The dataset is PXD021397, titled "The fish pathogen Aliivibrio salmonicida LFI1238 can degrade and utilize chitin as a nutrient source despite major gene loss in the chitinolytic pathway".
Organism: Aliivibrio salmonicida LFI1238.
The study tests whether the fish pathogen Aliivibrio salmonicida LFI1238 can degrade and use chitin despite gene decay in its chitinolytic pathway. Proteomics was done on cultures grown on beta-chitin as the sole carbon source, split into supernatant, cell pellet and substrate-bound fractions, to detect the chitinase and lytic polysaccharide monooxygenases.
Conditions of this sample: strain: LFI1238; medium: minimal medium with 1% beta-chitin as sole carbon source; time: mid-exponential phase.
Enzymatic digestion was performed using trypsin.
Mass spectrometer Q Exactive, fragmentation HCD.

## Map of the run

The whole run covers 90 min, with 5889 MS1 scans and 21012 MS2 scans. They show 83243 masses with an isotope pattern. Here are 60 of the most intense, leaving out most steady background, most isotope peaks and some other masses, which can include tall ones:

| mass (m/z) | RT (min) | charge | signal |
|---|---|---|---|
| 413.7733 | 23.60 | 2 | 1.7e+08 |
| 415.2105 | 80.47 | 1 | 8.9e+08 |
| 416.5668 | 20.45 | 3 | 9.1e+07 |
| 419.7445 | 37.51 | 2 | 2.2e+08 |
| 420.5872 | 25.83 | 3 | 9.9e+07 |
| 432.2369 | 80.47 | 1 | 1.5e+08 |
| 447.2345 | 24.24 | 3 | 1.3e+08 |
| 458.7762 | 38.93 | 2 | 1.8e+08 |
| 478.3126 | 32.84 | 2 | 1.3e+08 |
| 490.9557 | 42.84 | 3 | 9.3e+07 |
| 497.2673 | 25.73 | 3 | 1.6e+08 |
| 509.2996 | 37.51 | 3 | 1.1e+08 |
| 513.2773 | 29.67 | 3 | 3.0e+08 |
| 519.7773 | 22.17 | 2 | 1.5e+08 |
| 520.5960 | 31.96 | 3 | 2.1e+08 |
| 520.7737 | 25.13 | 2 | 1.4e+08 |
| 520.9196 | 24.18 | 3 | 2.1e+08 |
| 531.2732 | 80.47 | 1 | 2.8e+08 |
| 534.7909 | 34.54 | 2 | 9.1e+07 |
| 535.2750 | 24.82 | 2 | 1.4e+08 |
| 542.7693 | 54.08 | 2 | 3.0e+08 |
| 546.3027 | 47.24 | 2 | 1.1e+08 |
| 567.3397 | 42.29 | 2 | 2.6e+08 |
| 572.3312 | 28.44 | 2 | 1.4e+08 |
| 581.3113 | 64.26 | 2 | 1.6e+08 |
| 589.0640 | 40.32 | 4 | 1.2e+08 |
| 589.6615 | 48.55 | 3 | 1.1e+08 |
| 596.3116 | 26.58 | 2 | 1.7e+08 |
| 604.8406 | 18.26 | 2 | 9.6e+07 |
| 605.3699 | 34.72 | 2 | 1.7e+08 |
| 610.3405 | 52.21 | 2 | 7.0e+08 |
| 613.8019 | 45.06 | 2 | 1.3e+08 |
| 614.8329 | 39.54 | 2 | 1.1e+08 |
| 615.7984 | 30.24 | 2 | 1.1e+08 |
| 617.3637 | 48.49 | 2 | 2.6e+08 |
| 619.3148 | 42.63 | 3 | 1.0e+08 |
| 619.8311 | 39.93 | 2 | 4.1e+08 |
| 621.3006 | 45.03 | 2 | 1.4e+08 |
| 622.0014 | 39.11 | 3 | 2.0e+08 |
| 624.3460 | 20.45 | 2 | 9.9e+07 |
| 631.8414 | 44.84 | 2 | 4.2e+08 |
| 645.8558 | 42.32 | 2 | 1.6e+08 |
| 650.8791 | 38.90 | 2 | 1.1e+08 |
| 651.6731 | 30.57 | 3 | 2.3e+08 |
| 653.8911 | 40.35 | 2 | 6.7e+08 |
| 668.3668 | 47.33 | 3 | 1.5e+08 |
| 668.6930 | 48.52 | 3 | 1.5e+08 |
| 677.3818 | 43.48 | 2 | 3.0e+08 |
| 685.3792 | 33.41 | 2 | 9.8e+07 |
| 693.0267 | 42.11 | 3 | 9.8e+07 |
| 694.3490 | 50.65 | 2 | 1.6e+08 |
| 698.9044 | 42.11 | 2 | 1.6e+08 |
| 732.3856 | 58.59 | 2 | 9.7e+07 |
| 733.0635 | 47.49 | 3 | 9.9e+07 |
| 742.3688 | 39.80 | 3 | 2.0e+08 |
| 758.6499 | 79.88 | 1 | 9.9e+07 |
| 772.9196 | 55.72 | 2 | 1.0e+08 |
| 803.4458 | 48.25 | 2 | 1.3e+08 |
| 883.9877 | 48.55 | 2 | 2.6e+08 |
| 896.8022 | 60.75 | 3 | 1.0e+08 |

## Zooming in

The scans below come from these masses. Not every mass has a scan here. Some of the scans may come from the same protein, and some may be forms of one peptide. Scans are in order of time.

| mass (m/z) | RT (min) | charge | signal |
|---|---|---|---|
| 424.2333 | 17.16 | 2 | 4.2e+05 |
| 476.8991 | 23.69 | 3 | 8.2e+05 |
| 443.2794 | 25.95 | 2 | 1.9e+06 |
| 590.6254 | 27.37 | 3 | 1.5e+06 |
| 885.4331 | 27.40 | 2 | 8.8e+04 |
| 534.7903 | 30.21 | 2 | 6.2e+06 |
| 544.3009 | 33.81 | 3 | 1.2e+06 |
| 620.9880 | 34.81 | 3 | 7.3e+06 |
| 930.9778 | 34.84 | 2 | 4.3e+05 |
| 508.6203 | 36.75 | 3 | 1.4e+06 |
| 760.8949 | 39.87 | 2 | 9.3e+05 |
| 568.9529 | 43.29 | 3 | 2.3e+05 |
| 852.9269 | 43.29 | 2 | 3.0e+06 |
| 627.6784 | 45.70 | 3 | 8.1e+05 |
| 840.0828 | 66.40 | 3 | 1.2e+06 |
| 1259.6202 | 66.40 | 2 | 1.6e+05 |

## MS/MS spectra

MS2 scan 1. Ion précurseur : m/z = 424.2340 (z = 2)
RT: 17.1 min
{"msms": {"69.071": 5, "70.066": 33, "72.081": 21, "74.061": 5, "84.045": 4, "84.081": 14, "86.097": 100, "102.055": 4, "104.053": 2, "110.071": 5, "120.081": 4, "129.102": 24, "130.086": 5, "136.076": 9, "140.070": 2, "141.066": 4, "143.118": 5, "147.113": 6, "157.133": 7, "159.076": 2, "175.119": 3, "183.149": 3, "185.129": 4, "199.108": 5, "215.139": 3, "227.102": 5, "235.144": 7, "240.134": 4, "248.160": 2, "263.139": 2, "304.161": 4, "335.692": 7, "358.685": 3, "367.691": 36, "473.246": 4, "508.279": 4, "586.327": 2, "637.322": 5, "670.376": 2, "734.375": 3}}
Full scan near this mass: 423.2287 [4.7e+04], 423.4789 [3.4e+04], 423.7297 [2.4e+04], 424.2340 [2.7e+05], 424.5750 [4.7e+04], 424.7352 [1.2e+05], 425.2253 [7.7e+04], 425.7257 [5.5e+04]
Peak assignments: 70.066 is imm P, 74.061 is imm T, 84.045 is imm E-H2O, 84.081 is imm K-NH3, 86.097 is imm L/I, 102.055 is imm E, 104.053 is imm M, 129.102 is y1-H2O+, 130.086 is y1-NH3+, 147.113 is y1+, 183.149 is a2+, 199.108 is internal-PE-CO, 227.102 is internal-PE, 248.160 is y2+, 335.692 is y6-CH4SO++, 358.685 is y6-H2O++, 367.691 is y6++, 508.279 is y4+, 637.322 is y5+, 670.376 is y6-CH4SO+, 734.375 is y6+
Best match: IPEIM(+15.99)TK
ID confidence: 0.99
Source protein: Membrane protein (VSAL_II1088, B6EPX8)

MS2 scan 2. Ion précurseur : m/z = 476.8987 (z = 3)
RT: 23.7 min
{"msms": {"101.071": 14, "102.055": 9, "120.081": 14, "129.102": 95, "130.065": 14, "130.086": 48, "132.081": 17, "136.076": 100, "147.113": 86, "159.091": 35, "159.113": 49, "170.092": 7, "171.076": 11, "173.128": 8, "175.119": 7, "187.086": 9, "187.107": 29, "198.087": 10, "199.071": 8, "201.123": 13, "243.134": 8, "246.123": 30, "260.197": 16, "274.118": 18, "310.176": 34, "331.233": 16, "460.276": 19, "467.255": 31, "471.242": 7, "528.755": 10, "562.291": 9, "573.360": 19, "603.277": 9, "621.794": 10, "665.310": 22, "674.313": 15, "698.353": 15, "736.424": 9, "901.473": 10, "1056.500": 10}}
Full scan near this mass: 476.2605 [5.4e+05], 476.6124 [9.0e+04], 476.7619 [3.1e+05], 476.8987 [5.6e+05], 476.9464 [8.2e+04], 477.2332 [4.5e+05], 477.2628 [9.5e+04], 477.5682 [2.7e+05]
Peak assignments: 129.102 is y1-H2O+, 130.086 is y1-NH3+, 136.076 is imm Y, 147.113 is y1+, 159.091 is imm W, 159.113 is a2+, 173.128 is internal-TV-CO, 187.107 is b2+, 201.123 is internal-TV, 246.123 is internal-SW-CO, 274.118 is internal-SW, 310.176 is y2+, 471.242 is y8++, 528.755 is y9++, 621.794 is y10++, 665.310 is y11++, 698.353 is y6+, 1056.500 is y9+
Best match: VSWDDKGMTVYK
ID confidence: 0.99
Source protein: Membrane protein (VSAL_II1088, B6EPX8)
Probable second peptide in the scan: QSYLEAIK [z=2] - 260.197 is y2+, 331.233 is y3+, 460.276 is y4+, 573.360 is y5+, 736.424 is y6+

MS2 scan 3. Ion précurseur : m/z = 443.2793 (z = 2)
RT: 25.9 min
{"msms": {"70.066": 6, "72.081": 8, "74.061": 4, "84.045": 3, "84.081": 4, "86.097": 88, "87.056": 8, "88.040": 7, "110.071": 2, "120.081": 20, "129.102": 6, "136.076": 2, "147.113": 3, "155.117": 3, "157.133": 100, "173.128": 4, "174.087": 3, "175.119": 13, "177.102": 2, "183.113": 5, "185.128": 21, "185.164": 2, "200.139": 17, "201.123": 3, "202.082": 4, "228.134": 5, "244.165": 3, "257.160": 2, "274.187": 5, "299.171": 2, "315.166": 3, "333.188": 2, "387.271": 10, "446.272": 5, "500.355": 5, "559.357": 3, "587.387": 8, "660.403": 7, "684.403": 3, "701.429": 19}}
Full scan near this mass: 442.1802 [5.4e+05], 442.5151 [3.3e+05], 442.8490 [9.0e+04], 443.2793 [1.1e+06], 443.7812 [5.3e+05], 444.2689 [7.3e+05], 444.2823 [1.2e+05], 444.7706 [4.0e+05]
Peak assignments: 72.081 is imm V, 86.097 is imm L/I, 87.056 is imm N, 157.133 is a2+, 173.128 is internal-SL-CO, 174.087 is internal-NS-CO, 175.119 is y1+, 183.113 is internal-SL-H2O, 185.128 is b2+, 200.139 is internal-IN-CO, 201.123 is internal-SL, 202.082 is internal-NS, 228.134 is internal-IN, 257.160 is y2-NH3+, 274.187 is y2+, 299.171 is b3+, 315.166 is internal-INS, 387.271 is y3+, 500.355 is y4+, 587.387 is y5+, 684.403 is y6-NH3+, 701.429 is y6+
Best match: AINSLLVR
ID confidence: 0.99
Source protein: Basal-body rod modification protein FlgD (flgD, B6EJG6)

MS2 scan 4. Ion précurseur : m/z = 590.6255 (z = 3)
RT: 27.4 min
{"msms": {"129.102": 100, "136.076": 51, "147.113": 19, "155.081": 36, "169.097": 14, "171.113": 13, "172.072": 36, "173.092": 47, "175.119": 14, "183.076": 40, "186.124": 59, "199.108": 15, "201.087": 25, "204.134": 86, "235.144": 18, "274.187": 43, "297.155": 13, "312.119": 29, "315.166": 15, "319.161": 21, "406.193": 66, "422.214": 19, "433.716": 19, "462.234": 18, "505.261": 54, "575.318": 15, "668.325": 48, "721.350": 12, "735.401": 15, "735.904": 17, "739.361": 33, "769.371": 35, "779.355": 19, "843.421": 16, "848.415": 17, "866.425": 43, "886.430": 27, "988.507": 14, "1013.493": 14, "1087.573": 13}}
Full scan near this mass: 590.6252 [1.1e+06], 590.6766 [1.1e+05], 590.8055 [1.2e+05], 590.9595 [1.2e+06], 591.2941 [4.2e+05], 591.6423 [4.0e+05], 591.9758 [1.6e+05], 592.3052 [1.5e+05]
Peak assignments: 129.102 is y1-H2O+, 136.076 is imm Y, 147.113 is y1+, 171.113 is internal-LG, 173.092 is a2+, 183.076 is b2-H2O+, 186.124 is y2-H2O+, 199.108 is internal-PT, 201.087 is b2+, 204.134 is y2+, 297.155 is internal-GKE-H2O, 312.119 is b3-H2O+, 315.166 is internal-GKE, 319.161 is y3+, 406.193 is y4+, 433.716 is y8++, 462.234 is internal-GKEF, 505.261 is y5+, 668.325 is y6+, 739.361 is b7-H2O+, 769.371 is y7+, 848.415 is y8-H2O+, 866.425 is y8+, 886.430 is b8-H2O+, 1013.493 is y9+
Best match: EAELGKEFPTYVSDGK
ID confidence: 0.99
Source protein: Membrane protein (VSAL_II1088, B6EPX8)

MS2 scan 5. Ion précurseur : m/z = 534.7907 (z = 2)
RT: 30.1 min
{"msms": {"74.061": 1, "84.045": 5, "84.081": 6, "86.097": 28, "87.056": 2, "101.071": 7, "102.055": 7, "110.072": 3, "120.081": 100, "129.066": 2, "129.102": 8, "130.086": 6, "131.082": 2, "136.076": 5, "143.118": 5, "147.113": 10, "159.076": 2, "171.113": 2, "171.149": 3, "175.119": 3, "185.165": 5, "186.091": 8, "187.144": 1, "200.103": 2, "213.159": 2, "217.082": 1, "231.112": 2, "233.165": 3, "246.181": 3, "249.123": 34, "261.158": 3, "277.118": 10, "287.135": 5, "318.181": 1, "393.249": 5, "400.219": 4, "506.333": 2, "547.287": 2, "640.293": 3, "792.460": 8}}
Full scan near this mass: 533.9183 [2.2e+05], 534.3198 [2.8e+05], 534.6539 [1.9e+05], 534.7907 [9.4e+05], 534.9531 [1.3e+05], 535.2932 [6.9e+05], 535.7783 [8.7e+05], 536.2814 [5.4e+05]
Peak assignments: 84.045 is imm E-H2O, 84.081 is imm K-NH3, 86.097 is imm L/I, 101.071 is imm Q, 102.055 is imm E, 120.081 is imm F, 129.102 is y1-H2O+, 130.086 is y1-NH3+, 131.082 is internal-SA-CO, 147.113 is y1+, 159.076 is internal-SA, 200.103 is internal-AQ, 217.082 is internal-ES, 233.165 is internal-LF-CO, 246.181 is y2+, 249.123 is a2+, 261.158 is internal-LF, 277.118 is b2+, 287.135 is internal-SAQ, 393.249 is y3+, 400.219 is internal-SAQL, 506.333 is y4+, 792.460 is y7+
Best match: FESAQLFVK
ID confidence: 0.99
Source protein: Membrane protein (VSAL_II1088, B6EPX8)

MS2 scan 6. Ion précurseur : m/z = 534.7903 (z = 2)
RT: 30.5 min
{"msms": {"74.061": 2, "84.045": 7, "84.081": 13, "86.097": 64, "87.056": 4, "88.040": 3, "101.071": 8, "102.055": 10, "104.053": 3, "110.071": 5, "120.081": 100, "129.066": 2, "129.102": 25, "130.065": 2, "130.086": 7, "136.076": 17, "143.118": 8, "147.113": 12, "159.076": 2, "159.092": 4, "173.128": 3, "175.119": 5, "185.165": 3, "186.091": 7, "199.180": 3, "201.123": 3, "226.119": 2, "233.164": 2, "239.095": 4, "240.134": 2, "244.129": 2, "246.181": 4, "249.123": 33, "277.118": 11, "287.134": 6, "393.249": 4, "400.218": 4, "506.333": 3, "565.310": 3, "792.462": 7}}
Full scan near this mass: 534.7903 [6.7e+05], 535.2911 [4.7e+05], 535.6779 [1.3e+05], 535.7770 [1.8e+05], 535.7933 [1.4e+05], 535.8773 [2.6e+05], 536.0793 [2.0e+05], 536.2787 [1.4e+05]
Same precursor as scan 5 and at about the same time. The peaks in common include that scan's b2+, y1+, y2+, y3+, y4+ and y7+.
Peak assignments: 84.045 is imm E-H2O, 84.081 is imm K-NH3, 86.097 is imm L/I, 101.071 is imm Q, 102.055 is imm E, 120.081 is imm F, 129.102 is y1-H2O+, 130.086 is y1-NH3+, 147.113 is y1+, 159.076 is internal-SA, 246.181 is y2+, 249.123 is a2+, 277.118 is b2+, 287.134 is internal-SAQ, 393.249 is y3+, 400.218 is internal-SAQL, 506.333 is y4+, 792.462 is y7+
Best match: FESAQLFVK
ID confidence: 0.99
Source protein: Membrane protein (VSAL_II1088, B6EPX8)

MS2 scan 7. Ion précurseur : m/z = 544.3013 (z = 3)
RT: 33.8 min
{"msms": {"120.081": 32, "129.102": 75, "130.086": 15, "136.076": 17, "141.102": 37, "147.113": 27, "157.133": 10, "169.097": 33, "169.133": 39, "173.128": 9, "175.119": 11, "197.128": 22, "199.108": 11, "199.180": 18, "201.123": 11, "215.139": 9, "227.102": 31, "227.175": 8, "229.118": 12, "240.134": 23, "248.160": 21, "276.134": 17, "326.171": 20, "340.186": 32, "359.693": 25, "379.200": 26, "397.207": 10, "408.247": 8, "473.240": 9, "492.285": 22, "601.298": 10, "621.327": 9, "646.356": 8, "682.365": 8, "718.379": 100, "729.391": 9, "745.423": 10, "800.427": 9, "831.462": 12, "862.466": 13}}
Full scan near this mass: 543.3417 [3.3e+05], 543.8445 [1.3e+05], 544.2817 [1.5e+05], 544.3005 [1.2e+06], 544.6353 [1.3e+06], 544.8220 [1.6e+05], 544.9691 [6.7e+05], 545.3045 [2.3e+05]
Peak assignments: 120.081 is imm F, 129.102 is y1-H2O+, 130.086 is y1-NH3+, 141.102 is a2+, 147.113 is y1+, 169.097 is b2+, 169.133 is internal-PV-CO, 197.128 is internal-PV, 199.108 is internal-PE-CO, 201.123 is internal-VE-CO, 227.102 is internal-PE, 229.118 is internal-VE, 248.160 is y2+, 276.134 is internal-FQ, 326.171 is internal-PVE, 340.186 is internal-IPE, 359.693 is y6++, 379.200 is y3+, 397.207 is b4+, 473.240 is internal-PVEF, 492.285 is y4+, 601.298 is internal-PVEFQ, 621.327 is y5+, 682.365 is y11++, 718.379 is y6+, 729.391 is internal-PVEFQK, 800.427 is b7+, 831.462 is y7+
Best match: APVEFQKIPEIMTK
ID confidence: 0.99
Source protein: Membrane protein (VSAL_II1088, B6EPX8)

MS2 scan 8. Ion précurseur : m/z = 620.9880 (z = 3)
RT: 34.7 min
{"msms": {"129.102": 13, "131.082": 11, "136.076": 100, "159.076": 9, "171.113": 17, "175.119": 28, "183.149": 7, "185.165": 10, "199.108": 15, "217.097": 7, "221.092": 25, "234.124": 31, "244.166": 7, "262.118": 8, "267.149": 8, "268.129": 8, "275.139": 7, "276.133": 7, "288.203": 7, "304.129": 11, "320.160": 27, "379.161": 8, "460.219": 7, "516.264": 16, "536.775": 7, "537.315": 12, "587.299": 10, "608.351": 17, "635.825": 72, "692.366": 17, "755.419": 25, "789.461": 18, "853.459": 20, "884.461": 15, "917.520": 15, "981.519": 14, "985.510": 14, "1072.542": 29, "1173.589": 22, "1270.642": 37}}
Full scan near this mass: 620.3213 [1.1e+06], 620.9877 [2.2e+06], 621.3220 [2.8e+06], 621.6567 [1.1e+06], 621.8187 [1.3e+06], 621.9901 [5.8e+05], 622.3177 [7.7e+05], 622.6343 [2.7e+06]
Peak assignments: 131.082 is a2+, 136.076 is imm Y, 159.076 is b2+, 171.113 is internal-PT-CO, 175.119 is y1+, 199.108 is internal-PT, 221.092 is internal-YG, 304.129 is b3-H2O+, 320.160 is internal-YGV, 379.161 is b4+, 460.219 is b5-H2O+, 536.775 is y9++, 537.315 is y4+, 587.299 is y10++, 608.351 is y5+, 635.825 is y11++, 692.366 is y12++, 755.419 is y6+, 884.461 is y7+, 985.510 is y8+, 1072.542 is y9+, 1173.589 is y10+, 1270.642 is y11+
Best match: GTYGVLPTSTEFASFKR
ID confidence: 0.99
Source protein: Membrane protein (VSAL_II1088, B6EPX8)

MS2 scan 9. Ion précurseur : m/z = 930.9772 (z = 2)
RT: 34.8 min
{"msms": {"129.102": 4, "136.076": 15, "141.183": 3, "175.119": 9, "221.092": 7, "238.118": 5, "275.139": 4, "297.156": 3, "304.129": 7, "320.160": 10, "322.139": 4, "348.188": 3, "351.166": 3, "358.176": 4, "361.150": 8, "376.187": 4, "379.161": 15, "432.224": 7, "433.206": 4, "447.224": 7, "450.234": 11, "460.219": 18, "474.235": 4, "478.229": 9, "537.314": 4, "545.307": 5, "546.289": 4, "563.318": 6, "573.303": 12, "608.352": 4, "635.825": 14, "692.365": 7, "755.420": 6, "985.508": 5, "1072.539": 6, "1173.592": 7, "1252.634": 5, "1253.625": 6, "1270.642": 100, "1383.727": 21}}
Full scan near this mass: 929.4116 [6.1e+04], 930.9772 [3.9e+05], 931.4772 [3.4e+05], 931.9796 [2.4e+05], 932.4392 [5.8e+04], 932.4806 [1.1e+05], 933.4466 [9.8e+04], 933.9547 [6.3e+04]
The same neutral mass as scan 8, in a different charge state and at about the same time. The peaks in common include that scan's y5+, y6+, y8+, y9+, y10+, y11+, y11++ and y12++.
Peak assignments: 136.076 is imm Y, 175.119 is y1+, 221.092 is internal-YG, 304.129 is b3-H2O+, 320.160 is internal-YGV, 322.139 is b3+, 351.166 is a4+, 361.150 is b4-H2O+, 379.161 is b4+, 450.234 is a5+, 460.219 is b5-H2O+, 478.229 is b5+, 537.314 is y4+, 573.303 is b6-H2O+, 608.352 is y5+, 635.825 is y11++, 692.365 is y12++, 755.420 is y6+, 985.508 is y8+, 1072.539 is y9+, 1173.592 is y10+, 1252.634 is y11-H2O+, 1270.642 is y11+, 1383.727 is y12+
Best match: GTYGVLPTSTEFASFKR
ID confidence: 0.98
Source protein: Membrane protein (VSAL_II1088, B6EPX8)

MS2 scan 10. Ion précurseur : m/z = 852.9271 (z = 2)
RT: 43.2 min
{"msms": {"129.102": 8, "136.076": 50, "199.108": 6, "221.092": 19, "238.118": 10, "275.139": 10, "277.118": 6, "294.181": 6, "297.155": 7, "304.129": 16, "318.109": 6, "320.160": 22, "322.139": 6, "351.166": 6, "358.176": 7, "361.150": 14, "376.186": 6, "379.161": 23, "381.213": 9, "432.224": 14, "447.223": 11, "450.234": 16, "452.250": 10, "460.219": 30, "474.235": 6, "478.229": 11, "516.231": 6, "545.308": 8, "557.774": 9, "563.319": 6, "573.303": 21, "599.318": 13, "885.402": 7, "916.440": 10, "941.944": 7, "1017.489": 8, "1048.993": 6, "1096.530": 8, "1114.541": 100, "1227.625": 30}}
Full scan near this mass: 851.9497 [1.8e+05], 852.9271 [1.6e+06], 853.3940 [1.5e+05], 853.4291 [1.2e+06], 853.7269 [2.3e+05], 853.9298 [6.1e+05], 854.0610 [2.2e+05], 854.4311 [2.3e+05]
Compared with scan 9, the neutral mass is about 156.10 Da lighter. The peaks in common include that scan's b3+, b4+ and b5+. Moved by the same mass: that scan's y4+ to 381.213 (y3+ here), y5+ to 452.250 (y4+ here), y6+ to 599.318 (y5+ here), y9+ to 916.440 (y8+ here), y10+ to 1017.489 (y9+ here).
Peak assignments: 129.102 is y1-H2O+, 136.076 is imm Y, 199.108 is internal-PT, 221.092 is internal-YG, 277.118 is internal-EF, 294.181 is y2+, 304.129 is b3-H2O+, 320.160 is internal-YGV, 322.139 is b3+, 351.166 is a4+, 361.150 is b4-H2O+, 379.161 is b4+, 381.213 is y3+, 450.234 is a5+, 452.250 is y4+, 460.219 is b5-H2O+, 478.229 is b5+, 516.231 is internal-PTSTE, 557.774 is y10++, 573.303 is b6-H2O+, 599.318 is y5+, 916.440 is y8+, 1017.489 is y9+, 1096.530 is y10-H2O+, 1114.541 is y10+, 1227.625 is y11+
Best match: GTYGVLPTSTEFASFK
ID confidence: 0.95
Source protein: Membrane protein (VSAL_II1088, B6EPX8)

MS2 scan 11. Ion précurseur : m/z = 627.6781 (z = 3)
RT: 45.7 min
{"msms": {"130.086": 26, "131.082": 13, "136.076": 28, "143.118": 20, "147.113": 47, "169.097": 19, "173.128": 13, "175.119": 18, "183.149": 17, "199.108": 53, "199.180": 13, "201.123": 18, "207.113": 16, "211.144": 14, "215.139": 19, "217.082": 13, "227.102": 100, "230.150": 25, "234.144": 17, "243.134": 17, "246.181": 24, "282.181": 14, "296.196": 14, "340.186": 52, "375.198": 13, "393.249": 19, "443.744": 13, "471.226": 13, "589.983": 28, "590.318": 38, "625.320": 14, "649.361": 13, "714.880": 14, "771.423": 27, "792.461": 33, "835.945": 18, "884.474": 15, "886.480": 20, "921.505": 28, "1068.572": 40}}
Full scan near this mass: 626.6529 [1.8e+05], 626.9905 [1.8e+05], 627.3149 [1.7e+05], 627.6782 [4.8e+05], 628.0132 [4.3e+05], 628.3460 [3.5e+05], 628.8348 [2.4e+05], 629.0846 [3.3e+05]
Against scan 5, this peptide measures about 812.45 Da heavier. Shared peaks include that scan's y1+, y2+, y3+ and y7+.
Peak assignments: 130.086 is y1-NH3+, 147.113 is y1+, 183.149 is a2+, 199.108 is internal-PE-CO, 211.144 is b2+, 215.139 is internal-EI-CO, 217.082 is internal-ES, 227.102 is internal-PE, 230.150 is internal-TK, 243.134 is internal-EI, 246.181 is y2+, 340.186 is b3+, 393.249 is y3+, 471.226 is internal-PEIM, 589.983 is y15+++, 590.318 is y10-NH3++, 649.361 is y11++, 714.880 is y12++, 771.423 is y13++, 792.461 is y7+, 835.945 is y14++, 884.474 is y15++, 921.505 is y8+, 1068.572 is y9+
Best match: IPEIMTKFESAQLFVK
ID confidence: 0.99
Source protein: Membrane protein (VSAL_II1088, B6EPX8)

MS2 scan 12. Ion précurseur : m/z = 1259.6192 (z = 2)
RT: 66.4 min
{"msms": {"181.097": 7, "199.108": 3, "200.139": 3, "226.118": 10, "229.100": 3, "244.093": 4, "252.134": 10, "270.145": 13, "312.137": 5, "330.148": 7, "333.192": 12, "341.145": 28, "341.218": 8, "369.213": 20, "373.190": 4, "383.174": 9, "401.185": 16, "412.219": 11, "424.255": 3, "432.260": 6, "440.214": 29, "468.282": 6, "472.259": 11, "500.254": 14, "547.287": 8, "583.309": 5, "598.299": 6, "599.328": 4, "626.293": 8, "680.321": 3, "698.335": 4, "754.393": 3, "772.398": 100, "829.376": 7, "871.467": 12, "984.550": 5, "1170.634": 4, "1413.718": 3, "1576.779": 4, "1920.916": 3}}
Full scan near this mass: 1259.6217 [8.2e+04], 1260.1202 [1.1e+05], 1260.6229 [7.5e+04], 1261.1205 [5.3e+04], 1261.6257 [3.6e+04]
Peak assignments: 181.097 is internal-PT-H2O, 199.108 is internal-PT, 226.118 is internal-PQ, 229.100 is b2+, 244.093 is internal-NE, 252.134 is internal-PTA-H2O, 270.145 is internal-PTA, 312.137 is b3-H2O+, 330.148 is b3+, 333.192 is y2+, 341.145 is internal-PQD, 369.213 is internal-PTAV, 373.190 is a4+, 383.174 is b4-H2O+, 401.185 is b4+, 432.260 is y3+, 440.214 is internal-VPQD, 468.282 is internal-PTAVV, 472.259 is a5+, 500.254 is b5+, 547.287 is y4+, 583.309 is internal-PTAVVD, 599.328 is b6+, 626.293 is internal-PQDVW, 754.393 is y6-H2O+, 772.398 is y6+, 829.376 is b8+, 871.467 is y7+, 984.550 is y8+, 1170.634 is y9+, 1413.718 is y11+, 1576.779 is y12+
Best match: MPTAVVDDIYNEWLVPQDVWK
ID confidence: 0.99
Source protein: Membrane protein (VSAL_II1088, B6EPX8)

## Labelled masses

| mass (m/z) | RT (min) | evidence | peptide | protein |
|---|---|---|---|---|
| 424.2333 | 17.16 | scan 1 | IPEIM(+15.99)TK | Membrane protein (B6EPX8) |
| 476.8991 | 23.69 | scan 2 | VSWDDKGMTVYK | Membrane protein (B6EPX8) |
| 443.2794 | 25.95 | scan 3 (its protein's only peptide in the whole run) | AINSLLVR | flgD (rests on one peptide) |
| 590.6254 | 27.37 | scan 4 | EAELGKEFPTYVSDGK | Membrane protein (B6EPX8) |
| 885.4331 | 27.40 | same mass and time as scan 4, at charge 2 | EAELGKEFPTYVSDGK | Membrane protein (B6EPX8) |
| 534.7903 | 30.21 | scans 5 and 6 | FESAQLFVK | Membrane protein (B6EPX8) |
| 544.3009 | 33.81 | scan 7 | APVEFQKIPEIMTK | Membrane protein (B6EPX8) |
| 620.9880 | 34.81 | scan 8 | GTYGVLPTSTEFASFKR | Membrane protein (B6EPX8) |
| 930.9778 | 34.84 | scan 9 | GTYGVLPTSTEFASFKR | Membrane protein (B6EPX8) |
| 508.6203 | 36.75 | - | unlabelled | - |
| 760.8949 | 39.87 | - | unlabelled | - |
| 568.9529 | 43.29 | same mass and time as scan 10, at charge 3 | GTYGVLPTSTEFASFK | Membrane protein (B6EPX8) |
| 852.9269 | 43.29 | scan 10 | GTYGVLPTSTEFASFK | Membrane protein (B6EPX8) |
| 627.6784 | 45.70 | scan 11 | IPEIMTKFESAQLFVK | Membrane protein (B6EPX8) |
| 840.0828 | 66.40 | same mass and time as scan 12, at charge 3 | MPTAVVDDIYNEWLVPQDVWK | Membrane protein (B6EPX8) |
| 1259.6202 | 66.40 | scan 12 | MPTAVVDDIYNEWLVPQDVWK | Membrane protein (B6EPX8) |

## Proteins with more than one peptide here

- Scans 1, 2, 4, 5, 6, 7, 8, 9, 10, 11 and 12: 9 peptides of Membrane protein (VSAL_II1088, B6EPX8). These scans cover residues 32-54, 65-80, 100-137 and 166-177 of its 201 residues.